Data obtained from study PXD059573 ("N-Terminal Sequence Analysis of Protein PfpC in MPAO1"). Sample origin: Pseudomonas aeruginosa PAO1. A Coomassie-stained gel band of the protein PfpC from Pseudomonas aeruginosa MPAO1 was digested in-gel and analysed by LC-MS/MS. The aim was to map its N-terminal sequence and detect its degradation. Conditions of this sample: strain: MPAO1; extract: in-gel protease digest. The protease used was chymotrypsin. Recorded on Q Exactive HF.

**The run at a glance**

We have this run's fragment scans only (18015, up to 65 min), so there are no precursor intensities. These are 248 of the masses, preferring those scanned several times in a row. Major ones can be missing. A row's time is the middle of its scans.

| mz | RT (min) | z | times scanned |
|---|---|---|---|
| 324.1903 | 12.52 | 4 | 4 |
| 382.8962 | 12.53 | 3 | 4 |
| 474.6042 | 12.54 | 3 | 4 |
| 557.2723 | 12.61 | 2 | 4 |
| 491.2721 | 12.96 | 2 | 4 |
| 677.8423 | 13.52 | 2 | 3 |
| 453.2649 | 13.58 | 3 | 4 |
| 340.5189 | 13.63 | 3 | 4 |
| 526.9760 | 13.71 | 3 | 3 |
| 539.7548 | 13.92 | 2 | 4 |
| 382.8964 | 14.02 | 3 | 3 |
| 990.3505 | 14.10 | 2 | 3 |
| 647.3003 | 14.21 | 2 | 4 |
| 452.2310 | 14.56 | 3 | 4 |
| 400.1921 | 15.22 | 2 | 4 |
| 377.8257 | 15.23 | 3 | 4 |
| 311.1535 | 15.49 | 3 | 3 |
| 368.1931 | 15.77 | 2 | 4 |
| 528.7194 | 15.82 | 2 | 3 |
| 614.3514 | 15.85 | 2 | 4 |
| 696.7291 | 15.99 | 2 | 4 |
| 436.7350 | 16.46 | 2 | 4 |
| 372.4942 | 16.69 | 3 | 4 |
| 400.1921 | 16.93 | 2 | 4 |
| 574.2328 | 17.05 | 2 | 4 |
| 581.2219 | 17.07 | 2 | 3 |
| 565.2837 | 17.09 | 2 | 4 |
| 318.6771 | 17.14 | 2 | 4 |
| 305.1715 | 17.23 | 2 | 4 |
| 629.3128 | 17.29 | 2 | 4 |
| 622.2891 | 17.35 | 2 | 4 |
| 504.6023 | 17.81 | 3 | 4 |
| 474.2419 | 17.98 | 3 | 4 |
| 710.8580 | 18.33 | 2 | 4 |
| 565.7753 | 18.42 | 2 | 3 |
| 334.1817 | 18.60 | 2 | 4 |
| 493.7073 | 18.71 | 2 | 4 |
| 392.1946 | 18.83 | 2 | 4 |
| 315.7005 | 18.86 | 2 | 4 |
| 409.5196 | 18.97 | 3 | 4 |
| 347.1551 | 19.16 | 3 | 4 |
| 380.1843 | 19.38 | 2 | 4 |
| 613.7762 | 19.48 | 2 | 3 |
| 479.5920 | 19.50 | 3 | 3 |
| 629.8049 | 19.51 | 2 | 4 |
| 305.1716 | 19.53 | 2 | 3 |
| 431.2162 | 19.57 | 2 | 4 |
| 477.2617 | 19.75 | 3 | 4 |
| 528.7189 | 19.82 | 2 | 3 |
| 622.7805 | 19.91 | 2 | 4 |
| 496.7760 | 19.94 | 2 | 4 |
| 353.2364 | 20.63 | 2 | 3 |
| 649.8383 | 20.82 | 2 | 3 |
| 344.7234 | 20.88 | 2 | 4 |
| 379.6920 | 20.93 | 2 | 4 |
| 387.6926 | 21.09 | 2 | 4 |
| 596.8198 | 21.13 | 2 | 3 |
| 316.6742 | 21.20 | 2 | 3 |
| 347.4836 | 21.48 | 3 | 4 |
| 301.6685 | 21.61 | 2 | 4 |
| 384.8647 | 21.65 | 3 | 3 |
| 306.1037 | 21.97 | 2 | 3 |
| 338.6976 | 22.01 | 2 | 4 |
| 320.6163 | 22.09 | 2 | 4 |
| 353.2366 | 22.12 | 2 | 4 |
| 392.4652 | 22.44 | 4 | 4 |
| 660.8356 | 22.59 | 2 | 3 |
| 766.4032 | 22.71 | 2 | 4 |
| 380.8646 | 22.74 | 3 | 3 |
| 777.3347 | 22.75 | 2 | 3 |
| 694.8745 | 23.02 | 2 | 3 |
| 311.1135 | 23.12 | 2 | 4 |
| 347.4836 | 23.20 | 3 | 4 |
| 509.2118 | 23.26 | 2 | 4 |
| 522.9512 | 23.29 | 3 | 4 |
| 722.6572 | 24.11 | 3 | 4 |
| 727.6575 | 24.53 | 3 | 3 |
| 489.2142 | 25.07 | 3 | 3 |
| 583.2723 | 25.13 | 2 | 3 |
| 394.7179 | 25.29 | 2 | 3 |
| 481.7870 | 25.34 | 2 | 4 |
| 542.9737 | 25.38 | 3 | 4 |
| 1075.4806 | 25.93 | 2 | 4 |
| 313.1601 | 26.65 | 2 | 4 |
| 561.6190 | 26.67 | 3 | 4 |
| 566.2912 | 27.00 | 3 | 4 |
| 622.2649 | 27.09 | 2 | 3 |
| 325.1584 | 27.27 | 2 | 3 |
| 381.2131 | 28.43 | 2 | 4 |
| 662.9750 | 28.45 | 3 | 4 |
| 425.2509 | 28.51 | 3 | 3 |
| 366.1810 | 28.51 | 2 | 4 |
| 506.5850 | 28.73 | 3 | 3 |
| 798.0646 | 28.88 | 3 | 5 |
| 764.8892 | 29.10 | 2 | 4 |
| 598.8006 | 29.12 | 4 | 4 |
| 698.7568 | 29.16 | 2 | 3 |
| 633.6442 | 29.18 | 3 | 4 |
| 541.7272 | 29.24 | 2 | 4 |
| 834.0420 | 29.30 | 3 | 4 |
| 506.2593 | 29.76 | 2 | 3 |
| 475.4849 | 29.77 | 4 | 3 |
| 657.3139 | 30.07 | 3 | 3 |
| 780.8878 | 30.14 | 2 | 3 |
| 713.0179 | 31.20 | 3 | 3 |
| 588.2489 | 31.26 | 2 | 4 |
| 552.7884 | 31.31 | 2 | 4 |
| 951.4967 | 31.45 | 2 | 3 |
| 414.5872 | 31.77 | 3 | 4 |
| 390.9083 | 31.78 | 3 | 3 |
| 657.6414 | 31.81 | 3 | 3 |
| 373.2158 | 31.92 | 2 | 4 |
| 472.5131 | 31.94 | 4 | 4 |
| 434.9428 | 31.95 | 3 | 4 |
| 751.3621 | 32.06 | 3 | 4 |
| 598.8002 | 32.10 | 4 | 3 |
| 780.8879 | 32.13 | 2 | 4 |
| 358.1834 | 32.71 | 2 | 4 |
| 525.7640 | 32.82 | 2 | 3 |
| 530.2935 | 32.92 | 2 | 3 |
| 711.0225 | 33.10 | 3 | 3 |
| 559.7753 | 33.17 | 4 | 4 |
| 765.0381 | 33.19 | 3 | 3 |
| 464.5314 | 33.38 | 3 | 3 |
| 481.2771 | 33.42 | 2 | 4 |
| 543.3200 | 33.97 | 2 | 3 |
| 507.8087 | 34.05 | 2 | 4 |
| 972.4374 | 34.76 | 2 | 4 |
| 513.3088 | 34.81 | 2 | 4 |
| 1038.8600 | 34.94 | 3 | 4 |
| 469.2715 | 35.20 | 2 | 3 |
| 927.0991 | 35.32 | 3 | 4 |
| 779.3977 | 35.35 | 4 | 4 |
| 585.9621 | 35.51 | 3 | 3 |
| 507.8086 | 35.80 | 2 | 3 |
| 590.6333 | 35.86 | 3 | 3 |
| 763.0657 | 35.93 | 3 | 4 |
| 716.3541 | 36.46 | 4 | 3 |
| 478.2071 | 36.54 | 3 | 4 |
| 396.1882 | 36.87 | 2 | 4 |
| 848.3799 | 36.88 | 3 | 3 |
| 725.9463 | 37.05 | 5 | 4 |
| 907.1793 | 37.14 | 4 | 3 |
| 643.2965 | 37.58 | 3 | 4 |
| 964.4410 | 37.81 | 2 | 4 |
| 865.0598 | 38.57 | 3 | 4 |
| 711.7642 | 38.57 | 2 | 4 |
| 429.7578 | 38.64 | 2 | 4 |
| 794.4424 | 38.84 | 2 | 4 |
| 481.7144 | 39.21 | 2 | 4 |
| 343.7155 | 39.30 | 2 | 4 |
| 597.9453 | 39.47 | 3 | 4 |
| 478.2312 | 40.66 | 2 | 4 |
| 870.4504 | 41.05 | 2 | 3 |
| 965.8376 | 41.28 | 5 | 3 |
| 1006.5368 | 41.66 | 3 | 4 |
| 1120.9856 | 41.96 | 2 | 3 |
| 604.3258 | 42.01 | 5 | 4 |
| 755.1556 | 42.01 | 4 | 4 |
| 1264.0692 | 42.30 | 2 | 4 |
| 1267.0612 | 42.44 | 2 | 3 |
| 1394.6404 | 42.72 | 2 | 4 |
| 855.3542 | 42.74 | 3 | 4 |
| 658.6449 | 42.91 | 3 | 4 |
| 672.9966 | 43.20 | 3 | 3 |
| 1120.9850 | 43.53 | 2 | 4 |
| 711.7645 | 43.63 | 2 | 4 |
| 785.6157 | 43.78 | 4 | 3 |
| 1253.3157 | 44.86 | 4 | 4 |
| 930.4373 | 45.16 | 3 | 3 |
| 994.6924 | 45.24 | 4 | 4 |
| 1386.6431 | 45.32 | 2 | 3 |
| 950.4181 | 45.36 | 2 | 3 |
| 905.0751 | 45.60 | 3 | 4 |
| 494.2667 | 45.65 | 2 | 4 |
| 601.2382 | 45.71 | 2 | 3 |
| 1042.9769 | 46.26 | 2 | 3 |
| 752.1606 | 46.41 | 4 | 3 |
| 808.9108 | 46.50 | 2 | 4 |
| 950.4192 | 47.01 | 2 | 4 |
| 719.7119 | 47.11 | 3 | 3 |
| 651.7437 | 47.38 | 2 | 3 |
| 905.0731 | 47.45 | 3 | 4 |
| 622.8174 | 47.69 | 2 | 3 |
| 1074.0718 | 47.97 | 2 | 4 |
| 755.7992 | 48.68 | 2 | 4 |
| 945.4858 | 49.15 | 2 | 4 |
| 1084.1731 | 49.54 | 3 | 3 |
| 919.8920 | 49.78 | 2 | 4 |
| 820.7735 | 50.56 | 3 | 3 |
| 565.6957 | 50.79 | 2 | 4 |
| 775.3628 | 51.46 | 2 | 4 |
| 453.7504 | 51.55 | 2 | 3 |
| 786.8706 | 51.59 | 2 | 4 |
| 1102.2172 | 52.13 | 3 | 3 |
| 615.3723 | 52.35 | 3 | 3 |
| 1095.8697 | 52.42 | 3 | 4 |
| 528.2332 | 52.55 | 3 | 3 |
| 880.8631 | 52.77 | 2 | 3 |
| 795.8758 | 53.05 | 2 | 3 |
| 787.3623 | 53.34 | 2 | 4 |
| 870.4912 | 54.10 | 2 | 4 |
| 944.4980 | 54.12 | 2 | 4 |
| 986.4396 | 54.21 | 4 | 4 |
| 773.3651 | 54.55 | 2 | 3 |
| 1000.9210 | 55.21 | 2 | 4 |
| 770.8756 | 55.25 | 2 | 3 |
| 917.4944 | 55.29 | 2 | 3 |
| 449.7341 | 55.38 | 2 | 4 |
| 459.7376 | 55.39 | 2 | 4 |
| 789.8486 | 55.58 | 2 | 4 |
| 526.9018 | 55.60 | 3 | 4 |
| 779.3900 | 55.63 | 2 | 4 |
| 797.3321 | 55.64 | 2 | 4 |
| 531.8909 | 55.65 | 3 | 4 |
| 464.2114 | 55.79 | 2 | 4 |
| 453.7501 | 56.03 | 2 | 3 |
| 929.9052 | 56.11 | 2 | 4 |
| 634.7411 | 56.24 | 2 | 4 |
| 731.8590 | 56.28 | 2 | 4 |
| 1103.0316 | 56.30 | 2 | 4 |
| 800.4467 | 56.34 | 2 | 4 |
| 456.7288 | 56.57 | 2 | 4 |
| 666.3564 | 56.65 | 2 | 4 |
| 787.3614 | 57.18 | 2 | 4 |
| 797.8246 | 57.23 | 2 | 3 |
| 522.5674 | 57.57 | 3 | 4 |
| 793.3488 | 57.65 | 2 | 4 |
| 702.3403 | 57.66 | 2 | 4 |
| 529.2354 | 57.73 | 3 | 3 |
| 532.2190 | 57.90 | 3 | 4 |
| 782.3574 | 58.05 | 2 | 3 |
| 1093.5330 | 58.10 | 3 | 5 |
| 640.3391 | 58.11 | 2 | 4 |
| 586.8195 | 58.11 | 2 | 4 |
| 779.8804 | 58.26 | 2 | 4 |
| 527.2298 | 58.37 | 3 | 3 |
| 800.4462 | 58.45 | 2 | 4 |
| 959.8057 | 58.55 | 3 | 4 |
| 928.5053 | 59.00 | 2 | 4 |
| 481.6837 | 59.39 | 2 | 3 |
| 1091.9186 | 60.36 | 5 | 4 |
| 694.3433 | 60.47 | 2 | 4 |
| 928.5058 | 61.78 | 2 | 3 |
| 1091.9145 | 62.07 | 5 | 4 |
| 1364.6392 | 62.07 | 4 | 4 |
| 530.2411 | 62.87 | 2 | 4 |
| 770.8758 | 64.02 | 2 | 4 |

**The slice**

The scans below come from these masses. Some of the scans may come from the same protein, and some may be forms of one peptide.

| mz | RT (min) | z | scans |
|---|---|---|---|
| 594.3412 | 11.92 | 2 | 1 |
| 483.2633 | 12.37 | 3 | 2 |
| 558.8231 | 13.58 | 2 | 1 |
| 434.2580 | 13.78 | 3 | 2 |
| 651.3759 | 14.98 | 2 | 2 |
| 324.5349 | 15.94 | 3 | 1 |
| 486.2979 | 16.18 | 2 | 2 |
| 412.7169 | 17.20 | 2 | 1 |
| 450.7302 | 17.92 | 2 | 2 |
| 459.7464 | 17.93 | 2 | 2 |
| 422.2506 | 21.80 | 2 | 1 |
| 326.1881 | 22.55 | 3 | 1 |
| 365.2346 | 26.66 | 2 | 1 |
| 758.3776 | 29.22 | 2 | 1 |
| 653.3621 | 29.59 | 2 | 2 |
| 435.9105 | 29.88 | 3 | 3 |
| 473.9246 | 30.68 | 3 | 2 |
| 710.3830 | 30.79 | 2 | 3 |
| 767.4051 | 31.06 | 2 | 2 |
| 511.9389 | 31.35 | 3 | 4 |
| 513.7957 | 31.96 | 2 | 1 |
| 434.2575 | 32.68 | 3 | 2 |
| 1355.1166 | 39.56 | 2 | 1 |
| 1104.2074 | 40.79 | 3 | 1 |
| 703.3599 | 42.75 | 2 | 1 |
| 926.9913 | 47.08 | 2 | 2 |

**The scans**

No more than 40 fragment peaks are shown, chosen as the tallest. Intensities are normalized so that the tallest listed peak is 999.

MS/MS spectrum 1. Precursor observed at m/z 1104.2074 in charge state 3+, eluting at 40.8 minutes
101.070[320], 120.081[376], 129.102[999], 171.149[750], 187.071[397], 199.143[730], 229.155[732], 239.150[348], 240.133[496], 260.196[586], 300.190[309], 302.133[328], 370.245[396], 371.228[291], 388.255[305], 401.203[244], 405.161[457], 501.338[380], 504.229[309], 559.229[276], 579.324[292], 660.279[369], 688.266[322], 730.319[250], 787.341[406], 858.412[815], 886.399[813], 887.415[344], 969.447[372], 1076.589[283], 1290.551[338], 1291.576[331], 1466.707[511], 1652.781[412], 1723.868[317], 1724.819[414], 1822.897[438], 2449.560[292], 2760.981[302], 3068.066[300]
Peak identities:
260.196: y2 +KL
388.255: y3 +Q
501.338: y4 +I
1076.589: y10
1652.781: y15
1723.868: y16 +A
1822.897: y17 +V
199.143: b2 +VV
300.190: b3 +T
371.228: b4 +A
579.324: b6 +AH
730.319: b7 +C[+47.9847]
787.341: b8 +G
886.399: b9 +V
1290.551: b13
858.412: b18 2+
370.245: y3-H2O
969.447: b10-H2O
171.149: a2
187.071: int GE
302.133: int SDV
401.203: int SDVV
405.161: int TTSD
101.070: Q immonium
120.081: F immonium
Sequence: VVTAAHC[+47.9847]GVTTSDVVVAGEFDQGSSSEKIQKL
Assignment confidence: very likely, 90%
Source protein: Chymotrypsinogen A (P00766, Bos taurus), a common contaminant

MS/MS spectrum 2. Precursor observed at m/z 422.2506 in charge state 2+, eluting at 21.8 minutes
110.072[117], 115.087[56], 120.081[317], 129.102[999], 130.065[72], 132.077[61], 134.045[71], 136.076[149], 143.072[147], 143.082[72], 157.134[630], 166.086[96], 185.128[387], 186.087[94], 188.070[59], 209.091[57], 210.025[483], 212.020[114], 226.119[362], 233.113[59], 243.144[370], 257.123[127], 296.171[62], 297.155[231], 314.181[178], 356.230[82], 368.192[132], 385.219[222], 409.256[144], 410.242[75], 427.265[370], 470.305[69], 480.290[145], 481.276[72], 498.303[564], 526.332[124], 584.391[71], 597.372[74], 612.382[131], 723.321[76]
Peak identities:
134.045: y1 +D
233.113: y2 +V
185.128: b2 +IA
498.303: b5 +ANK
480.290: b5-H2O
481.276: b5-NH3
157.134: a2
470.305: a5
257.123: int AAN
314.181: int ANK
356.230: int NKI
385.219: int AANK
427.265: int ANKI
Sequence: IAANKIVD
Assignment confidence: likely, 65%
Could also be: KQGAIVID (long shot, 15%); other (long shot, 20%)
Another sequence also explains some of the peaks.
Source protein: Ketol-acid reductoisomerase (NADP(+)) (ilvC, Q9HVA2), if the peptide is right

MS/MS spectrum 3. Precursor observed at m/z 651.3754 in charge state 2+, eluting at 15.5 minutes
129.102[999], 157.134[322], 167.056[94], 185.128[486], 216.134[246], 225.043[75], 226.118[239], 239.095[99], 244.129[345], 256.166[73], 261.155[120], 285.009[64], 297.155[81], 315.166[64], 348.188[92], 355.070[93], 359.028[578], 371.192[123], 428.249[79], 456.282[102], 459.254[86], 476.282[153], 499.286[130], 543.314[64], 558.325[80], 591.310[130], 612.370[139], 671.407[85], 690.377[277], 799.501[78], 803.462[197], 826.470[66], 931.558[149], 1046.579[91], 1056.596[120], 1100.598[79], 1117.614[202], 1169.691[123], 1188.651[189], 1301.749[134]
Peak identities:
261.155: y2 +KN
348.188: y3 +S
476.282: y4 +K
591.310: y5 +D
690.377: y6 +V
803.462: y7 +I
931.558: y8 +K
1046.579: y9 +N[+0.9840]
1117.614: y10 +A
1188.651: y11 +A
185.128: b2 +IA
256.166: b3 +A
371.192: b4 +N[+0.9840]
499.286: b5 +K
612.370: b6 +I
826.470: b8 +VD
1169.691: b11 +KSK
244.129: y2-NH3
459.254: y4-NH3
1100.598: y10-NH3
157.134: a2
1301.749: precursor
216.134: int KS
315.166: int AN[+0.9840]K
428.249: int AN[+0.9840]KI
456.282: int N[+0.9840]KIV
Sequence: IAAN[+0.9840]KIVDKSKN
Assignment confidence: near certain, 99%
Source protein: Ketol-acid reductoisomerase (NADP(+)) (ilvC, Q9HVA2)

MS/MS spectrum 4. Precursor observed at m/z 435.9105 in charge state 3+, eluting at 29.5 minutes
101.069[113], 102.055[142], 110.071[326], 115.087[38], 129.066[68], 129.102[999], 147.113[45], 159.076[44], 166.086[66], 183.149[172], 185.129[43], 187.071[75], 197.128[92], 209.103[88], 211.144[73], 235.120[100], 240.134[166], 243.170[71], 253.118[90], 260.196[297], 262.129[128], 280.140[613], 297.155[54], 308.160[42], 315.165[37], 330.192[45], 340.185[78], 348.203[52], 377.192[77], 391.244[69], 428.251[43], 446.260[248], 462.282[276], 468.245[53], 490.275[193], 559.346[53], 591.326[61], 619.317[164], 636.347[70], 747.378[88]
Peak identities:
260.196: y2 +KL
446.260: y4 +GE
559.346: y5 +I
280.140: b3 +AAH
377.192: b4 +P
490.275: b5 +I
619.317: b6 +E
747.378: b7 +Q
243.170: y2-NH3
428.251: y4-H2O
262.129: b3-H2O
115.087: a2
462.282: a5
591.326: a6
159.076: int GE-CO
183.149: int PI-CO
187.071: int GE
209.103: int AH
211.144: int PI
235.120: int HP
297.155: int GEK-H2O
315.165: int GEK
340.185: int PIE
348.203: int HPI
468.245: int PIEQ
102.055: E immonium
110.071: H immonium
Sequence: AAHPIEQIGEKL
Assignment confidence: near certain, 99%
Source protein: Ketol-acid reductoisomerase (NADP(+)) (ilvC, Q9HVA2)

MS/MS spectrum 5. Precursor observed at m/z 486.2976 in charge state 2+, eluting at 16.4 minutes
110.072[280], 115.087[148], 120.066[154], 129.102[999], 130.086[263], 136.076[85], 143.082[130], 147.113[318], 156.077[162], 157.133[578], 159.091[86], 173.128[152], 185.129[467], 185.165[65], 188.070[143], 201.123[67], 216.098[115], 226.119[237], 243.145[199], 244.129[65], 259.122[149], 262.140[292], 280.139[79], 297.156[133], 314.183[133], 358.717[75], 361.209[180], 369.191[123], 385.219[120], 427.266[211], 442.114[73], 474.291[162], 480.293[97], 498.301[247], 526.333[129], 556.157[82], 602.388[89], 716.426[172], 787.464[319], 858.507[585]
Relative to scan 3, this peptide measures about 330.16 Da lighter. Recurring here: scan 3's b2. Moved by the same mass: that scan's y9 to 716.426 (y6 here), y10 to 787.464 (y7 here), y11 to 858.507 (y8 here).
Peak identities:
147.113: y1 +K
262.140: y2 +D
361.209: y3 +V
474.291: y4 +I
602.388: y5 +K
716.426: y6 +N
358.717: y6 2+
787.464: y7 +A
858.507: y8 +A
185.129: b2 +IA
498.301: b5 +ANK
129.102: y1-H2O
130.086: y1-NH3
244.129: y2-H2O
480.293: b5-H2O
157.133: a2
115.087: int AA-CO
143.082: int AA
243.145: int NK
314.183: int ANK
385.219: int AANK
427.266: int ANKI
Sequence: IAANKIVDK
Assignment confidence: near certain, 99%
Source protein: Ketol-acid reductoisomerase (NADP(+)) (ilvC, Q9HVA2)

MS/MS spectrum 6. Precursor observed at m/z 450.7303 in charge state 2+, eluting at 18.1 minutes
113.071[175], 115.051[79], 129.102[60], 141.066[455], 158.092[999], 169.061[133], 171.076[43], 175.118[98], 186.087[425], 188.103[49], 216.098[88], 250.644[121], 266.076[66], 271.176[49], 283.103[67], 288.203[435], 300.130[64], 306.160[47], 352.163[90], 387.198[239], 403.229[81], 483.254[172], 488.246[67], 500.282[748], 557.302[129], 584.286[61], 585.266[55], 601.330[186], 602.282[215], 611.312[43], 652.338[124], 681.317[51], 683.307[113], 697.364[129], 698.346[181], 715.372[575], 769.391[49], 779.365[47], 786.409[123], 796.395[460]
Peak identities:
288.203: y2 +RL
403.229: y3 +D
500.282: y4 +P
250.644: y4 2+
601.330: y5 +T
715.372: y6 +N
786.409: y7 +A
186.087: b2 +NA
300.130: b3 +N
271.176: y2-NH3
483.254: y4-NH3
697.364: y6-H2O
698.346: y6-NH3
169.061: b2-NH3
283.103: b3-NH3
158.092: a2
188.103: int NT-CO
216.098: int NT
Sequence: NANTPDRL
Assignment confidence: near certain, 99%
Source protein: Chymotrypsinogen A (P00766, Bos taurus), a common contaminant

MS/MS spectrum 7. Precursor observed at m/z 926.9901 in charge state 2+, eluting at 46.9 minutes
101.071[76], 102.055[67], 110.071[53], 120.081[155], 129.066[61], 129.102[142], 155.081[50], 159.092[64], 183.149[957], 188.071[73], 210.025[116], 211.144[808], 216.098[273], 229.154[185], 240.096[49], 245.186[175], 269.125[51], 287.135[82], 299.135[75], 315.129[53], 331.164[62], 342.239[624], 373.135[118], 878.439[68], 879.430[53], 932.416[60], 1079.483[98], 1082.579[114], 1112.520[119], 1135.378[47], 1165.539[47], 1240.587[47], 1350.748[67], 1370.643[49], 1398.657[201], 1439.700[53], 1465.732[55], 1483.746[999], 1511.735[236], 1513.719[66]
Peak identities:
245.186: y2 +LL
342.239: y3 +P
216.098: b2 +TN
287.135: b3 +A
1112.520: b10
1240.587: b11 +Q
1398.657: b13 +AS
1511.735: b14 +L
269.125: b3-H2O
1483.746: a14
101.071: Q immonium
Sequence: TNAN[+0.9840]TPDRLQQASLPLL
Assignment confidence: very likely, 95%
Source protein: Chymotrypsinogen A (P00766, Bos taurus), a common contaminant

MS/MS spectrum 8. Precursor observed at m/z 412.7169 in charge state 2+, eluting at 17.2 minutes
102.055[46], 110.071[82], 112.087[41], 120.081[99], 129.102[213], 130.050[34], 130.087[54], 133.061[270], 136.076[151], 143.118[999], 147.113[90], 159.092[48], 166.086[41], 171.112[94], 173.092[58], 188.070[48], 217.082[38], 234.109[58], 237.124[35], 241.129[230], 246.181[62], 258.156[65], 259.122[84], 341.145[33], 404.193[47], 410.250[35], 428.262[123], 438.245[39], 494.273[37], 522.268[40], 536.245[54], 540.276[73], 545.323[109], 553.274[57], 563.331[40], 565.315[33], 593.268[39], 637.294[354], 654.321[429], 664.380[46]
Peak identities:
133.061: y1 +N
234.109: y2 +T
553.274: y4 +RY
654.321: y5 +T
171.112: b2 +GL
428.262: b4 +TR
217.082: y2-NH3
536.245: y4-NH3
637.294: y5-NH3
410.250: b4-H2O
143.118: a2
258.156: int TR
522.268: int TRYT
112.087: R-NH3 immonium
136.076: Y immonium
Sequence: GLTRYTN
Assignment confidence: near certain, 99%
Source protein: Chymotrypsinogen A (P00766, Bos taurus), a common contaminant

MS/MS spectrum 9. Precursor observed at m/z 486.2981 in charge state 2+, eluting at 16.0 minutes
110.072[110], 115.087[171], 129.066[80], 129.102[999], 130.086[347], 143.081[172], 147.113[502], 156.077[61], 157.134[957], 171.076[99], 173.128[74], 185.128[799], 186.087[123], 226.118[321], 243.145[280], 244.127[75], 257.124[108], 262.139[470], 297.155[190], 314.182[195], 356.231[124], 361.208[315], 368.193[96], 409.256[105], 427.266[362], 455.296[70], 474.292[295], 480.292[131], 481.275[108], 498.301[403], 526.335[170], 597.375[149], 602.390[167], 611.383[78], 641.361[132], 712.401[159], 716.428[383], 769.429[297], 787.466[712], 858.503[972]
Same precursor as scan 5 and at about the same time. Recurring here: scan 5's y1, y2, y3, y4, y5, y6, y7 and y8.
Peak identities:
147.113: y1 +K
262.139: y2 +D
361.208: y3 +V
474.292: y4 +I
602.390: y5 +K
716.428: y6 +N
787.466: y7 +A
858.503: y8 +A
185.128: b2 +IA
498.301: b5 +ANK
611.383: b6 +I
129.102: y1-H2O
130.086: y1-NH3
244.127: y2-H2O
480.292: b5-H2O
481.275: b5-NH3
157.134: a2
115.087: int AA-CO
143.081: int AA
186.087: int AN
243.145: int NK
257.124: int AAN
314.182: int ANK
356.231: int NKI
427.266: int ANKI
455.296: int NKIV
Sequence: IAANKIVDK
Assignment confidence: near certain, 99%
Source protein: Ketol-acid reductoisomerase (NADP(+)) (ilvC, Q9HVA2)

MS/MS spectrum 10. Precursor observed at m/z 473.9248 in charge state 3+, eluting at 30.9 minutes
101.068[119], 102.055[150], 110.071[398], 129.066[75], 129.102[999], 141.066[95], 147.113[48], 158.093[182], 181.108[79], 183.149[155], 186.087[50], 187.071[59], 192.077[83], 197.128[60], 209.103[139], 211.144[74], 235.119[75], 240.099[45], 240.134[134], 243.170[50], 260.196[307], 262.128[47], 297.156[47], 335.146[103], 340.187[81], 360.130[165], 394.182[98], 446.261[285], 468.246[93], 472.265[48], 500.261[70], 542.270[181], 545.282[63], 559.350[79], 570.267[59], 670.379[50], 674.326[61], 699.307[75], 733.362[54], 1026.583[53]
Relative to scan 4, the neutral mass is about 114.04 Da heavier. Shared peaks include that scan's y2, y4 and y5. Shifted by that mass: scan 4's b3 to 394.182 (b4 here), b6 to 733.362 (b7 here).
Peak identities:
260.196: y2 +KL
446.261: y4 +GE
559.350: y5 +I
1026.583: y9
186.087: b2 +NA
394.182: b4 +AH
733.362: b7 +PIE
243.170: y2-NH3
670.379: y6-NH3
240.099: b3-NH3
158.093: a2
468.246: precursor-NH3 3+
340.187: int PIE
102.055: E immonium
110.071: H immonium
Sequence: NAAHPIEQIGEKL
Assignment confidence: near certain, 99%
Source protein: Ketol-acid reductoisomerase (NADP(+)) (ilvC, Q9HVA2)

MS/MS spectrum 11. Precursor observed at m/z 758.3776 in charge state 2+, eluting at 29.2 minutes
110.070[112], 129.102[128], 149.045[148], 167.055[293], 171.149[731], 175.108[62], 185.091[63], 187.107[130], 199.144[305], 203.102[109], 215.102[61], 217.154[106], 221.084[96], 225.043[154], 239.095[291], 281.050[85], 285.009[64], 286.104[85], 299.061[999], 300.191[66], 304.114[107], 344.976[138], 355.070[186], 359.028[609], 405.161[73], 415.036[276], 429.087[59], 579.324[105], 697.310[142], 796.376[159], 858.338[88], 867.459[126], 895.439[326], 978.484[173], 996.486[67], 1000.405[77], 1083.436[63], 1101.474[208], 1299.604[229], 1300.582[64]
Against scan 1, the neutral mass is about 1794.86 Da lighter. Recurring here: scan 1's b2, b3 and b6.
Peak identities:
217.154: y2 +VV
199.144: b2 +VV
300.191: b3 +T
579.324: b6 +AAH
796.376: b8 +C[+57.0215]G
895.439: b9 +V
996.486: b10 +T
1299.604: b13 +TSD
978.484: b10-H2O
171.149: a2
286.104: int TSD-H2O
304.114: int TSD
405.161: int TTSD
110.070: H immonium
Sequence: VVTAAHC[+57.0215]GVTTSDVV
Assignment confidence: near certain, 99%
Source protein: Chymotrypsinogen A (P00766, Bos taurus), a common contaminant

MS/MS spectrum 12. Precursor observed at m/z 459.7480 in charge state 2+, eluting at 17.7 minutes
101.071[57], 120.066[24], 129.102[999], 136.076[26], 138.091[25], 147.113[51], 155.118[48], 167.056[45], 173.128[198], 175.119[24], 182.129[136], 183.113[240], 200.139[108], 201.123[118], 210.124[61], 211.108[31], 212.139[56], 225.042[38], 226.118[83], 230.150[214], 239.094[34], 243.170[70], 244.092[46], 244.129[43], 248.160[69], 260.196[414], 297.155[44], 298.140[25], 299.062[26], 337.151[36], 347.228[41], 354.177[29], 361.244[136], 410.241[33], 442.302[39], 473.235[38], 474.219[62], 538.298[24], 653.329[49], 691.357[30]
Peak identities:
120.066: y1 +T
248.160: y2 +K
691.357: y6
230.150: y2-H2O
473.235: y4-H2O
474.219: y4-NH3
210.124: b2-H2O
211.108: b2-NH3
297.155: b3-H2O
298.140: b3-NH3
410.241: b4-H2O
538.298: b5-H2O
653.329: b6-H2O
101.071: a1
200.139: a2
Sequence: QVSLQDKT
Assignment confidence: very likely, 90%
Source protein: Chymotrypsinogen A (P00766, Bos taurus), a common contaminant

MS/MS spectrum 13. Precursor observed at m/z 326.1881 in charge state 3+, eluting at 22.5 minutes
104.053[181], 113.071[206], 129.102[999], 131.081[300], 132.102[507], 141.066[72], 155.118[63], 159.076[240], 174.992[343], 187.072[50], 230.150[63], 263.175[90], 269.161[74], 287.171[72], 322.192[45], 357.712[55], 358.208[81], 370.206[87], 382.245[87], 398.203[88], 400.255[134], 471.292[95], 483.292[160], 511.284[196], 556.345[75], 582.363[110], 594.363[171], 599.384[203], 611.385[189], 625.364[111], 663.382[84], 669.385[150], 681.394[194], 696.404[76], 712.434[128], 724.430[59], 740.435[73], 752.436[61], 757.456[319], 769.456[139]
Peak identities:
132.102: y1 +I
159.076: b2 +GT
287.171: b3 +K
400.255: b4 +I
322.192: b6 2+ +KD
357.712: b7 2+ +A
141.066: b2-H2O
269.161: b3-H2O
382.245: b4-H2O
625.364: b6-H2O
696.404: b7-H2O
131.081: a2
104.053: M immonium
Sequence: GTKIKDAMI
Assignment confidence: near certain, 99%
Source protein: Chymotrypsinogen A (P00766, Bos taurus), a common contaminant

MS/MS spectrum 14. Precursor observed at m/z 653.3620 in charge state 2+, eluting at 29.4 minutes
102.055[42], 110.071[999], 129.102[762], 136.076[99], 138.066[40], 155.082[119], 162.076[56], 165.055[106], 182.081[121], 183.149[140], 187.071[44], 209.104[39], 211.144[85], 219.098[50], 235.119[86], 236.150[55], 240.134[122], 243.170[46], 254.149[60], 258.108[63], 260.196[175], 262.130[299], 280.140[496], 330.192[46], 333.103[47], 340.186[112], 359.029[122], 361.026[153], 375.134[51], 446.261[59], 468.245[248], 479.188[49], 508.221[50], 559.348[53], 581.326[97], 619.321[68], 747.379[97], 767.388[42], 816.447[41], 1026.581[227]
The same neutral mass as scan 4, in a different charge state and at about the same time. Recurring here: that scan's b3, b6, b7, y2, y4 and y5.
Peak identities:
260.196: y2 +KL
446.261: y4 +GE
559.348: y5 +I
816.447: y7 +EQ
1026.581: y9 +PI
280.140: b3 +AAH
619.321: b6 +PIE
747.379: b7 +Q
243.170: y2-NH3
262.130: b3-H2O
183.149: int PI-CO
187.071: int GE
209.104: int AH
211.144: int PI
235.119: int HP
258.108: int EQ
340.186: int PIE
468.245: int PIEQ
581.326: int PIEQI
102.055: E immonium
110.071: H immonium
Sequence: AAHPIEQIGEKL
Assignment confidence: near certain, 99%
Source protein: Ketol-acid reductoisomerase (NADP(+)) (ilvC, Q9HVA2)

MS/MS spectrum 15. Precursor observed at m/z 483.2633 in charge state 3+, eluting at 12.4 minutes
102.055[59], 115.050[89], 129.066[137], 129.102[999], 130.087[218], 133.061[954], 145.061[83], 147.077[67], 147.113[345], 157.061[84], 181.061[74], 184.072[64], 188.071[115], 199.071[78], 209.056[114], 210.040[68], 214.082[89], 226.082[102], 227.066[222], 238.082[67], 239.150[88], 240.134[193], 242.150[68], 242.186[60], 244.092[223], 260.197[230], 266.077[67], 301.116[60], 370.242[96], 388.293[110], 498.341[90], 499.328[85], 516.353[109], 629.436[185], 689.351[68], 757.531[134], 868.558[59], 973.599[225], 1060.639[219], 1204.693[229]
Peak identities:
147.113: y1 +K
260.197: y2 +L
388.293: y3 +K
516.353: y4 +Q
629.436: y5 +I
757.531: y6 +K
973.599: y8 +SE
1060.639: y9 +S
1204.693: y11 +GS
244.092: b2 +DQ
301.116: b3 +G
129.102: y1-H2O
130.087: y1-NH3
242.186: y2-H2O
498.341: y4-H2O
499.328: y4-NH3
868.558: y7-H2O
226.082: b2-H2O
227.066: b2-NH3
145.061: int GS
242.150: int IQ
102.055: E immonium
Sequence: DQGSSSEKIQKLK
Assignment confidence: near certain, 99%
Source protein: Chymotrypsinogen A (P00766, Bos taurus), a common contaminant

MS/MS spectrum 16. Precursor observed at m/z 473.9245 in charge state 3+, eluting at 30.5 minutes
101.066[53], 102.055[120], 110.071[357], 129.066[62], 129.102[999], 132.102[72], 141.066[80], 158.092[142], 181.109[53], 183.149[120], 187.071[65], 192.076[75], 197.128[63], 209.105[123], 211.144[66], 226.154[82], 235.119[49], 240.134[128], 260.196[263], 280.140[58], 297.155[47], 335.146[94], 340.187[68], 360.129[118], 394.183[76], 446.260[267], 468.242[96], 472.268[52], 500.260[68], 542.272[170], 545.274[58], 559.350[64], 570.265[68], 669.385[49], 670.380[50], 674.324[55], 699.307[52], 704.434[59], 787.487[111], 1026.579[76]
Same precursor as scan 10 and at about the same time. The peaks in common include scan 10's b4, y2, y4 and y9.
Peak identities:
132.102: y1 +L
260.196: y2 +K
446.260: y4 +GE
1026.579: y9
394.183: b4
669.385: y6-H2O
670.380: y6-NH3
158.092: a2
280.140: int AAH
340.187: int PIE
468.242: int PIEQ
102.055: E immonium
110.071: H immonium
Sequence: NAAHPIEQIGEKL
Assignment confidence: very likely, 90%
Source protein: Ketol-acid reductoisomerase (NADP(+)) (ilvC, Q9HVA2)

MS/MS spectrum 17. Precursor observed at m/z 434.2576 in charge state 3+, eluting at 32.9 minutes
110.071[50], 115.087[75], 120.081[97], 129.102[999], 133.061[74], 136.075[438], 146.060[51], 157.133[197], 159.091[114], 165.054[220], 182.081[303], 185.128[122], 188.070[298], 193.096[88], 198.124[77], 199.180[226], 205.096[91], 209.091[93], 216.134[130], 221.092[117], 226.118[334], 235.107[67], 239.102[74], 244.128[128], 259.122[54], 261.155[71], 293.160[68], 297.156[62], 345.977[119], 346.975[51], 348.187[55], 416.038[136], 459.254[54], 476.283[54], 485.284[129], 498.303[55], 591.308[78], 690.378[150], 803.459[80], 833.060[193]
Compared with scan 3, the neutral mass is about 0.99 Da lighter. Recurring here: scan 3's b2, y2, y3, y4, y5, y6 and y7. Shifted by that mass: that scan's b5 to 498.303.
Peak identities:
133.061: y1 +N
261.155: y2 +K
348.187: y3 +S
476.283: y4 +K
591.308: y5 +D
690.378: y6 +V
803.459: y7 +I
185.128: b2 +IA
498.303: b5 +ANK
244.128: y2-NH3
459.254: y4-NH3
157.133: a2
Sequence: IAANKIVDKSKN
Assignment confidence: near certain, 99%
Source protein: Ketol-acid reductoisomerase (NADP(+)) (ilvC, Q9HVA2)

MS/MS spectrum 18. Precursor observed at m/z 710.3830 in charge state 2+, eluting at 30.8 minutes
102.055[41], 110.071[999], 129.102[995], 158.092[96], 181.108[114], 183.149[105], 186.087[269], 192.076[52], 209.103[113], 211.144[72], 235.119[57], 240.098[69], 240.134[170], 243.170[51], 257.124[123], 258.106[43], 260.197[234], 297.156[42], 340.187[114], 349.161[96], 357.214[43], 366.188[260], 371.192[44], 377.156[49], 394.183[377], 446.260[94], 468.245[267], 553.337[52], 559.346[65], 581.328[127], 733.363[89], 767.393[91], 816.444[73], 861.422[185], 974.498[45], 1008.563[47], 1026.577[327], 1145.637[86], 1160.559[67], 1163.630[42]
Same neutral mass as scan 16, in a different charge state and at about the same time. The peaks in common include that scan's b4, y2, y4 and y9.
Peak identities:
260.197: y2 +KL
446.260: y4 +GE
559.346: y5 +I
816.444: y7 +EQ
1026.577: y9 +PI
1163.630: y10 +H
186.087: b2 +NA
257.124: b3 +A
394.183: b4 +H
733.363: b7 +PIE
861.422: b8 +Q
974.498: b9 +I
1160.559: b11 +GE
243.170: y2-NH3
1008.563: y9-H2O
1145.637: y10-H2O
240.098: b3-NH3
377.156: b4-NH3
158.092: a2
366.188: a4
181.108: int AH-CO
183.149: int PI-CO
209.103: int AH
211.144: int PI
235.119: int HP
258.106: int EQ
340.187: int PIE
371.192: int IEQ
468.245: int PIEQ
581.328: int PIEQI
102.055: E immonium
110.071: H immonium
Sequence: NAAHPIEQIGEKL
Assignment confidence: near certain, 99%
Source protein: Ketol-acid reductoisomerase (NADP(+)) (ilvC, Q9HVA2)

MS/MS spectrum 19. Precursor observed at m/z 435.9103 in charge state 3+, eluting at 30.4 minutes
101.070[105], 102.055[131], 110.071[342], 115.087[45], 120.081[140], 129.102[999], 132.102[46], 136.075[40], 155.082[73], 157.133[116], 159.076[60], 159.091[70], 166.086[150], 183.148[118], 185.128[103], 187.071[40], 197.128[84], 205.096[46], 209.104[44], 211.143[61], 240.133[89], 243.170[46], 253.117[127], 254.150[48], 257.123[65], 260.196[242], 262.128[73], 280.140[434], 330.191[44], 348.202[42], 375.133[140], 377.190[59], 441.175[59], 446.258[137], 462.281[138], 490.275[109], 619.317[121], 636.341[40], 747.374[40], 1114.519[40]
Same neutral mass as scan 14, at another charge. Recurring here: scan 14's b3, b6, b7, y2 and y4.
Peak identities:
132.102: y1 +L
260.196: y2 +K
446.258: y4 +GE
280.140: b3 +AAH
377.190: b4 +P
490.275: b5 +I
619.317: b6 +E
747.374: b7 +Q
243.170: y2-NH3
262.128: b3-H2O
115.087: a2
462.281: a5
348.202: int HPI
101.070: Q immonium
102.055: E immonium
110.071: H immonium
Sequence: AAHPIEQIGEKL
Assignment confidence: near certain, 99%
Source protein: Ketol-acid reductoisomerase (NADP(+)) (ilvC, Q9HVA2)

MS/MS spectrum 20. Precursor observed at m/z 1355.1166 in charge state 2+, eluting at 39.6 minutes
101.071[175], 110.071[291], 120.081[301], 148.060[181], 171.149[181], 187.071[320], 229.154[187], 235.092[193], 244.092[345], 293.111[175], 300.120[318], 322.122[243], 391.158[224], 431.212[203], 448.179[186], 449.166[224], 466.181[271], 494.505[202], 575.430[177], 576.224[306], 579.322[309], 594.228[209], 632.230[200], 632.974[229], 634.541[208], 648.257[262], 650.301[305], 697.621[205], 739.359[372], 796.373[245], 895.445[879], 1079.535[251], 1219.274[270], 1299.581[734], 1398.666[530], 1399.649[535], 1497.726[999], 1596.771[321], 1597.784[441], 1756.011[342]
Relative to scan 11, the neutral mass is about 1193.48 Da heavier. The peaks in common include that scan's b6, b8, b9 and b13.
Peak identities:
148.060: y1 +E
235.092: y2 +S
322.122: y3 +S
466.181: y5 +GS
594.228: y6 +Q
579.322: b6
739.359: b7 +C[+57.0215]
796.373: b8 +G
895.445: b9 +V
1299.581: b13
650.301: b13 2+
1398.666: b14 +V
1497.726: b15 +V
576.224: y6-H2O
1079.535: b11-H2O
171.149: a2
187.071: int GE
244.092: int DQ
391.158: int FDQ
448.179: int FDQG
449.166: int GEFD
101.071: Q immonium
110.071: H immonium
120.081: F immonium
Sequence: VVTAAHC[+57.0215]GVTTSDVVVAGEFDQGSSSE
Assignment confidence: very likely, 90%
Source protein: Chymotrypsinogen A (P00766, Bos taurus), a common contaminant

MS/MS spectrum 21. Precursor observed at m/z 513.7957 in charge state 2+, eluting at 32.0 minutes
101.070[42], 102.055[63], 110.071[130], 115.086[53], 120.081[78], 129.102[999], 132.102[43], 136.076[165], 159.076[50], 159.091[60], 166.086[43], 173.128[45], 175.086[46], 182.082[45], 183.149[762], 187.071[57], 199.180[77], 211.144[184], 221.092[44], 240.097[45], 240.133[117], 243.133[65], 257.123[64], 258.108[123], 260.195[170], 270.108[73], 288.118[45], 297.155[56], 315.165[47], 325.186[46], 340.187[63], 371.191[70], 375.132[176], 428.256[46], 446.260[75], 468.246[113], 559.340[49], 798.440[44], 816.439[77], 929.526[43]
Relative to scan 19, the neutral mass is about 279.13 Da lighter. The peaks in common include scan 19's y1, y2 and y4. Moved by the same mass: that scan's b5 to 211.144 (b2 here), b6 to 340.187 (b3 here), b7 to 468.246 (b4 here).
Peak identities:
132.102: y1 +L
260.195: y2 +K
446.260: y4 +GE
559.340: y5 +I
816.439: y7 +EQ
929.526: y8 +I
211.144: b2 +PI
340.187: b3 +E
468.246: b4 +Q
428.256: y4-H2O
798.440: y7-H2O
183.149: a2
297.155: int GEK-H2O
315.165: int GEK
371.191: int IEQ
101.070: Q immonium
102.055: E immonium
Sequence: PIEQIGEKL
Assignment confidence: near certain, 99%
Source protein: Ketol-acid reductoisomerase (NADP(+)) (ilvC, Q9HVA2)

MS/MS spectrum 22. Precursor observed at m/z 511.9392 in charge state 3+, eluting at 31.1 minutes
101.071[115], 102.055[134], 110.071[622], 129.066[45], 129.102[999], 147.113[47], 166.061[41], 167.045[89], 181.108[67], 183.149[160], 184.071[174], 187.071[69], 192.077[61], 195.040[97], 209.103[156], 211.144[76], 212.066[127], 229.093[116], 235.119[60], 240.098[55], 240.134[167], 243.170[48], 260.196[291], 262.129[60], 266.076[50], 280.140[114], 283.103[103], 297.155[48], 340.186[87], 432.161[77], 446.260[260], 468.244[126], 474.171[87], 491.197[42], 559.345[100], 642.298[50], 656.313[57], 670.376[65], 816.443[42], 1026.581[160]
Relative to scan 10, this peptide measures about 114.04 Da heavier. The peaks in common include scan 10's y2, y4, y5 and y9.
Peak identities:
260.196: y2 +KL
446.260: y4 +GE
559.345: y5 +I
816.443: y7 +EQ
1026.581: y9 +PI
229.093: b2 +NN
243.170: y2-NH3
670.376: y6-NH3
212.066: b2-NH3
283.103: b3-NH3
491.197: b5-NH3
280.140: int AAH
340.186: int PIE
468.244: int PIEQ
101.071: Q immonium
102.055: E immonium
110.071: H immonium
Sequence: NNAAHPIEQIGEKL
Assignment confidence: very likely, 90%
Source protein: Ketol-acid reductoisomerase (NADP(+)) (ilvC, Q9HVA2)

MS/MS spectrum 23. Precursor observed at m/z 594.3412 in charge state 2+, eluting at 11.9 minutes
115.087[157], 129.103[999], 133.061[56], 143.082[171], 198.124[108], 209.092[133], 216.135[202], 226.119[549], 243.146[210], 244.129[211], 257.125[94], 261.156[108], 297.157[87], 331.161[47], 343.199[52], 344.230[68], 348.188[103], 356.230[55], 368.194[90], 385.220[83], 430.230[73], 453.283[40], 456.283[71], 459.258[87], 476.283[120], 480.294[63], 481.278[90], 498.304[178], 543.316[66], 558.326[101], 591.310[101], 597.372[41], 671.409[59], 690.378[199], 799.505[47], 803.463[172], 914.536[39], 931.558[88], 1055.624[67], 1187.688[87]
Against scan 17, this peptide measures about 113.08 Da lighter. The peaks in common include scan 17's y1, y2, y3, y4, y5, y6 and y7. Shifted by that mass: that scan's b5 to 385.220 (b4 here).
Peak identities:
133.061: y1 +N
261.156: y2 +K
348.188: y3 +S
476.283: y4 +K
591.310: y5 +D
690.378: y6 +V
803.463: y7 +I
931.558: y8 +K
143.082: b2 +AA
257.125: b3 +N
385.220: b4 +K
498.304: b5 +I
597.372: b6 +V
1055.624: b10
243.146: y2-H2O
244.129: y2-NH3
331.161: y3-NH3
459.258: y4-NH3
914.536: y8-NH3
368.194: b4-NH3
480.294: b5-H2O
481.278: b5-NH3
115.087: a2
198.124: int KS-H2O
216.135: int KS
343.199: int VDK
344.230: int KSK
356.230: int NKI
430.230: int VDKS
456.283: int KIVD
Sequence: AANKIVDKSKN
Assignment confidence: near certain, 99%
Source protein: Ketol-acid reductoisomerase (NADP(+)) (ilvC, Q9HVA2)

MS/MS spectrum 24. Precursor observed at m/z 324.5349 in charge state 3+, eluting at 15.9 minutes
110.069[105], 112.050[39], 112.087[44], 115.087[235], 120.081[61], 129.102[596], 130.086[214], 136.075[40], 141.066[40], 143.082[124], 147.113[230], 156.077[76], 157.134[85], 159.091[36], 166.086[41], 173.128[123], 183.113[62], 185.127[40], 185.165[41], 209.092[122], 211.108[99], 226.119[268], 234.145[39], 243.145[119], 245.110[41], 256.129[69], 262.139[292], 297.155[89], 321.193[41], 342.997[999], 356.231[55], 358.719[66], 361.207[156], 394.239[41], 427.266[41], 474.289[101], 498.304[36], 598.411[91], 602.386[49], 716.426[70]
The same neutral mass as scan 9, in a different charge state and at about the same time. Shared peaks include scan 9's b2, b5, y1, y2, y3, y4, y5 and y6.
Peak identities:
147.113: y1 +K
262.139: y2 +D
361.207: y3 +V
474.289: y4 +I
602.386: y5 +K
716.426: y6 +N
358.719: y6 2+
394.239: y7 2+ +A
185.127: b2 +IA
498.304: b5 +ANK
129.102: y1-H2O
130.086: y1-NH3
245.110: y2-NH3
157.134: a2
356.231: int NKI
427.266: int ANKI
Sequence: IAANKIVDK
Assignment confidence: near certain, 99%
Source protein: Ketol-acid reductoisomerase (NADP(+)) (ilvC, Q9HVA2)

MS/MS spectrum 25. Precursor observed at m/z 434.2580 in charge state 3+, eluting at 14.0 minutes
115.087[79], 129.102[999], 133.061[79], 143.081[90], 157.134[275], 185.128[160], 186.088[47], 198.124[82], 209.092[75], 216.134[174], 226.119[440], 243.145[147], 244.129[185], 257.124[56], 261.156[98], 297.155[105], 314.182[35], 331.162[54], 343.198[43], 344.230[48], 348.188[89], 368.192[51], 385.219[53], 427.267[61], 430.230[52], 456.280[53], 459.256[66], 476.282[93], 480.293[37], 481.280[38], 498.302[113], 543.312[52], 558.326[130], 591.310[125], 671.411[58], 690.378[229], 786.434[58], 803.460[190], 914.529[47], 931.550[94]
The same precursor as scan 17, but 19 min earlier. The peaks in common include that scan's b5, y1, y2, y3, y4, y5, y6 and y7.
Peak identities:
133.061: y1 +N
261.156: y2 +K
348.188: y3 +S
476.282: y4 +K
591.310: y5 +D
690.378: y6 +V
803.460: y7 +I
931.550: y8 +K
185.128: b2 +IA
498.302: b5 +ANK
243.145: y2-H2O
244.129: y2-NH3
331.162: y3-NH3
459.256: y4-NH3
786.434: y7-NH3
914.529: y8-NH3
480.293: b5-H2O
481.280: b5-NH3
157.134: a2
115.087: int AA-CO
143.081: int AA
186.088: int AN
198.124: int KS-H2O
216.134: int KS
257.124: int AAN
314.182: int ANK
343.198: int VDK
344.230: int KSK
385.219: int AANK
427.267: int ANKI
430.230: int VDKS
456.280: int KIVD
Sequence: IAANKIVDKSKN
Assignment confidence: near certain, 99%
Source protein: Ketol-acid reductoisomerase (NADP(+)) (ilvC, Q9HVA2)

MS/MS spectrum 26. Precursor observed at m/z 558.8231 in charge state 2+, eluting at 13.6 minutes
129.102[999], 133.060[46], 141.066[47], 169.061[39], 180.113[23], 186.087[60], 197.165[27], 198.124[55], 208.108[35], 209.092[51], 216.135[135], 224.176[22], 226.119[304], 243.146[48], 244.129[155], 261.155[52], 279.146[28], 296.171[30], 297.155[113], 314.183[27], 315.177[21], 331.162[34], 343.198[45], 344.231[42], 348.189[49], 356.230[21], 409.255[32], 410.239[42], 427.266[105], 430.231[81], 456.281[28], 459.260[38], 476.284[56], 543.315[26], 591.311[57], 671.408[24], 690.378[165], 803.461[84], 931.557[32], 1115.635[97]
Compared with scan 23, the neutral mass is about 71.04 Da lighter. The peaks in common include scan 23's y1, y2, y3, y4, y5, y6, y7 and y8. Moved by the same mass: that scan's b3 to 186.087 (b2 here), b4 to 314.183 (b3 here), b5 to 427.266 (b4 here).
Peak identities:
133.060: y1 +N
261.155: y2 +K
348.189: y3 +S
476.284: y4 +K
591.311: y5 +D
690.378: y6 +V
803.461: y7 +I
931.557: y8 +K
186.087: b2 +AN
314.183: b3 +K
427.266: b4 +I
243.146: y2-H2O
244.129: y2-NH3
331.162: y3-NH3
459.260: y4-NH3
169.061: b2-NH3
296.171: b3-H2O
297.155: b3-NH3
409.255: b4-H2O
410.239: b4-NH3
343.198: int VDK
344.231: int KSK
356.230: int NKI
430.231: int VDKS
456.281: int KIVD
Sequence: ANKIVDKSKN
Assignment confidence: near certain, 99%
Source protein: Ketol-acid reductoisomerase (NADP(+)) (ilvC, Q9HVA2)

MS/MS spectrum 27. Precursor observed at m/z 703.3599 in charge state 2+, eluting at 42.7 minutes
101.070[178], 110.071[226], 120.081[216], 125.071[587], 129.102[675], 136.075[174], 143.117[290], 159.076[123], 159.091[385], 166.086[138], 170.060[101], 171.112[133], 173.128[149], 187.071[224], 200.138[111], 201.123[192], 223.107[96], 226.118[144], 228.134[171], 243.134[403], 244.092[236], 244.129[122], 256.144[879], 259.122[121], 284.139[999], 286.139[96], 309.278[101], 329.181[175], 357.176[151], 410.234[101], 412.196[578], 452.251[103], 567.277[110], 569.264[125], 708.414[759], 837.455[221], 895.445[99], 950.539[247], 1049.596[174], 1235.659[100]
Peak identities:
166.086: y1 +F
223.107: y2 +G
452.251: y4 +KT
567.277: y5 +D
895.445: y8 +SLQ
284.139: b2 +PW
412.196: b3 +Q
256.144: a2
329.181: int SLQ
357.176: int LQD
101.070: Q immonium
120.081: F immonium
159.091: W immonium
Sequence: PWQVSLQDKTGF
Assignment confidence: near certain, 99%
Source protein: Chymotrypsinogen A (P00766, Bos taurus), a common contaminant

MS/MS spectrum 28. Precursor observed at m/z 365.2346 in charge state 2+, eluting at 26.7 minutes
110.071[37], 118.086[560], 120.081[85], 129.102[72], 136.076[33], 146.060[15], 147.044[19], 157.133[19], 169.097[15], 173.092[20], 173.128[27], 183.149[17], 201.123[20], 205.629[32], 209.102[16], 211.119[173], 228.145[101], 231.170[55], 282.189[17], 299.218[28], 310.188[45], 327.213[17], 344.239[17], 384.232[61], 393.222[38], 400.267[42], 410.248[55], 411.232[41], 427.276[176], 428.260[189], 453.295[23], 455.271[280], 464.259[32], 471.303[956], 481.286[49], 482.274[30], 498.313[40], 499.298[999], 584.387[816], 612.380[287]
Peak identities:
118.086: y1 +V
231.170: y2 +L
228.145: b2 +AR
327.213: b3 +V
428.260: b4 +T
499.298: b5 +A
612.380: b6 +L
211.119: b2-NH3
310.188: b3-NH3
410.248: b4-H2O
411.232: b4-NH3
205.629: b4-H2O 2+
481.286: b5-H2O
482.274: b5-NH3
299.218: a3
400.267: a4
471.303: a5
584.387: a6
173.092: int TA
173.128: int VT-CO
201.123: int VT
Sequence: ARVTALV
Assignment confidence: near certain, 99%
Source protein: Chymotrypsinogen A (P00766, Bos taurus), a common contaminant

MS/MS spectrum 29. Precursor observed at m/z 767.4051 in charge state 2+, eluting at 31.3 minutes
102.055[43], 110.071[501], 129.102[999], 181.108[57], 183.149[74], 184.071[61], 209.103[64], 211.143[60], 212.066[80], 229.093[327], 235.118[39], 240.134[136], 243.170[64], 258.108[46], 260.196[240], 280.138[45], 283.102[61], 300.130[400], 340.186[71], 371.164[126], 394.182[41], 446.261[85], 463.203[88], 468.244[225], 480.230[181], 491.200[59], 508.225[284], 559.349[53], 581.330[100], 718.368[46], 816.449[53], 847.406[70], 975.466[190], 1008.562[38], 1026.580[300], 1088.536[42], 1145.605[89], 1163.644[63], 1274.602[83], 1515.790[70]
The same neutral mass as scan 22, in a different charge state and at about the same time. Shared peaks include that scan's b2, y2, y4, y5, y7 and y9.
Peak identities:
260.196: y2 +KL
446.261: y4 +GE
559.349: y5 +I
816.449: y7 +EQ
1026.580: y9 +PI
1163.644: y10 +H
229.093: b2 +NN
300.130: b3 +A
371.164: b4 +A
508.225: b5 +H
718.368: b7 +PI
847.406: b8 +E
975.466: b9 +Q
1088.536: b10 +I
1274.602: b12 +GE
243.170: y2-NH3
1008.562: y9-H2O
212.066: b2-NH3
283.102: b3-NH3
491.200: b5-NH3
480.230: a5
181.108: int AH-CO
183.149: int PI-CO
209.103: int AH
211.143: int PI
235.118: int HP
258.108: int EQ
280.138: int AAH
340.186: int PIE
394.182: int NAAH
468.244: int PIEQ
581.330: int PIEQI
102.055: E immonium
110.071: H immonium
Sequence: NNAAHPIEQIGEKL
Assignment confidence: near certain, 99%
Source protein: Ketol-acid reductoisomerase (NADP(+)) (ilvC, Q9HVA2)

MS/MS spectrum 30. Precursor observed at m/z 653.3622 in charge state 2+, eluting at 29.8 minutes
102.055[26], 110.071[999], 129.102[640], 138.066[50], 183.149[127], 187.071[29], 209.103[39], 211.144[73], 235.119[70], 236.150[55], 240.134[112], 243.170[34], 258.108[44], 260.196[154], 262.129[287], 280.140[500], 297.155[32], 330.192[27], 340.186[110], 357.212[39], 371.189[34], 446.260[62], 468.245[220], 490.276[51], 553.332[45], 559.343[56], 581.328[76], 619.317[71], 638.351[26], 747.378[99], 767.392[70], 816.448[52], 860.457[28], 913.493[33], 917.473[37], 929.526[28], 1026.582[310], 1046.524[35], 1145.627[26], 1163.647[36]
The same neutral mass as scan 4, in a different charge state and at about the same time. Recurring here: scan 4's b3, b5, b6, b7, y2, y4 and y5.
Peak identities:
260.196: y2 +KL
446.260: y4 +GE
559.343: y5 +I
816.448: y7 +EQ
929.526: y8 +I
1026.582: y9 +P
1163.647: y10 +H
280.140: b3 +AAH
490.276: b5 +PI
619.317: b6 +E
747.378: b7 +Q
860.457: b8 +I
917.473: b9 +G
1046.524: b10 +E
243.170: y2-NH3
1145.627: y10-H2O
262.129: b3-H2O
183.149: int PI-CO
187.071: int GE
209.103: int AH
211.144: int PI
235.119: int HP
258.108: int EQ
340.186: int PIE
371.189: int IEQ
468.245: int PIEQ
581.328: int PIEQI
638.351: int PIEQIG
102.055: E immonium
110.071: H immonium
Sequence: AAHPIEQIGEKL
Assignment confidence: near certain, 99%
Source protein: Ketol-acid reductoisomerase (NADP(+)) (ilvC, Q9HVA2)

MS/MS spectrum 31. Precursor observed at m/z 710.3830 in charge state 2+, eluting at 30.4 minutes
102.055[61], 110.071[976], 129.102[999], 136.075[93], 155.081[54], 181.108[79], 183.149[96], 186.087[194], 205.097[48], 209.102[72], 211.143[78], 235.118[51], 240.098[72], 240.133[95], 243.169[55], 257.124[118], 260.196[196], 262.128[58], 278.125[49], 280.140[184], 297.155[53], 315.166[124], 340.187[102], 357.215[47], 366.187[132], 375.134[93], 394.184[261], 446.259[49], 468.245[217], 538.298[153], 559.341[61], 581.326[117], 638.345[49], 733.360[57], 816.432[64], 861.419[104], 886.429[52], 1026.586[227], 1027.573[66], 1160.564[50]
Same precursor as scan 18 and at about the same time. The peaks in common include scan 18's b4, b7, b8, b11, y2, y4, y5 and y9.
Peak identities:
260.196: y2 +KL
446.259: y4 +GE
559.341: y5 +I
1026.586: y9
186.087: b2 +NA
257.124: b3 +A
394.184: b4 +H
733.360: b7 +PIE
861.419: b8 +Q
1160.564: b11 +IGE
243.169: y2-NH3
240.098: b3-NH3
366.187: a4
181.108: int AH-CO
183.149: int PI-CO
209.102: int AH
211.143: int PI
235.118: int HP
280.140: int AAH
297.155: int GEK-H2O
315.166: int GEK
340.187: int PIE
468.245: int PIEQ
581.326: int PIEQI
638.345: int PIEQIG
102.055: E immonium
110.071: H immonium
Sequence: NAAHPIEQIGEKL
Assignment confidence: near certain, 99%
Source protein: Ketol-acid reductoisomerase (NADP(+)) (ilvC, Q9HVA2)

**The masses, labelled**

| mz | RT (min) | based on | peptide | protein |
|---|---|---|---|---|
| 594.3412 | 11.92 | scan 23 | AANKIVDKSKN | ilvC |
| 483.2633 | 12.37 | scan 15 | DQGSSSEKIQKLK | Chymotrypsinogen A (P00766) of Bos taurus, a contaminant |
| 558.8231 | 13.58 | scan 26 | ANKIVDKSKN | ilvC |
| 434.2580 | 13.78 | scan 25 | IAANKIVDKSKN | ilvC |
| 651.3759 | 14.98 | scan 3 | IAAN[+0.9840]KIVDKSKN | ilvC |
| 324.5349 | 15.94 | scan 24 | IAANKIVDK | ilvC |
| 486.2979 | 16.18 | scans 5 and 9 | IAANKIVDK | ilvC |
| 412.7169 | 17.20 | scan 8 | GLTRYTN | Chymotrypsinogen A (P00766) of Bos taurus, a contaminant |
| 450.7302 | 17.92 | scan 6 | NANTPDRL | Chymotrypsinogen A (P00766) of Bos taurus, a contaminant |
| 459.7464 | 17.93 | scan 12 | QVSLQDKT | Chymotrypsinogen A (P00766) of Bos taurus, a contaminant |
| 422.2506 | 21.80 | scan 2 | IAANKIVD (uncertain) | ilvC, if the peptide is right |
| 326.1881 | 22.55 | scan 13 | GTKIKDAMI | Chymotrypsinogen A (P00766) of Bos taurus, a contaminant |
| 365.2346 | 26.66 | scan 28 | ARVTALV | Chymotrypsinogen A (P00766) of Bos taurus, a contaminant |
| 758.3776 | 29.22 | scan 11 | VVTAAHC[+57.0215]GVTTSDVV | Chymotrypsinogen A (P00766) of Bos taurus, a contaminant |
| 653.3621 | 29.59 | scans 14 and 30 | AAHPIEQIGEKL | ilvC |
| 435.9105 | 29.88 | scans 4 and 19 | AAHPIEQIGEKL | ilvC |
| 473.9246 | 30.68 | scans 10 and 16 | NAAHPIEQIGEKL | ilvC |
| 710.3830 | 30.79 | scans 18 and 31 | NAAHPIEQIGEKL | ilvC |
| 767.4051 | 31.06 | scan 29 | NNAAHPIEQIGEKL | ilvC |
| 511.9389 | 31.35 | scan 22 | NNAAHPIEQIGEKL | ilvC |
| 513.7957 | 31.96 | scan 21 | PIEQIGEKL | ilvC |
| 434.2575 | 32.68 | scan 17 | IAANKIVDKSKN | ilvC |
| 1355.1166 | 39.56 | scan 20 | VVTAAHC[+57.0215]GVTTSDVVVAGEFDQGSSSE | Chymotrypsinogen A (P00766) of Bos taurus, a contaminant |
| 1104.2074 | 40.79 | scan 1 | VVTAAHC[+47.9847]GVTTSDVVVAGEFDQGSSSEKIQKL | Chymotrypsinogen A (P00766) of Bos taurus, a contaminant |
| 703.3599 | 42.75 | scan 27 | PWQVSLQDKTGF | Chymotrypsinogen A (P00766) of Bos taurus, a contaminant |
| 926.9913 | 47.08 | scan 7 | TNAN[+0.9840]TPDRLQQASLPLL | Chymotrypsinogen A (P00766) of Bos taurus, a contaminant |

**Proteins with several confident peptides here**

- Scans 1, 6, 7, 8, 11, 12, 13, 15, 20, 27 and 28: 11 peptides of Chymotrypsinogen A (P00766, Bos taurus), a common contaminant. These scans cover residues 28-39, 52-84, 142-163, 173-181 and 229-235 of its 245 residues.
- Scans 3, 4, 5, 9, 10, 14, 16, 17, 18, 19, 21, 22, 23, 24, 25, 26, 29, 30 and 31: 8 peptides of Ketol-acid reductoisomerase (NADP(+)) (ilvC, Q9HVA2). These scans cover residues 307-320 and 327-338 of its 338 residues. Scan 2 may belong here too.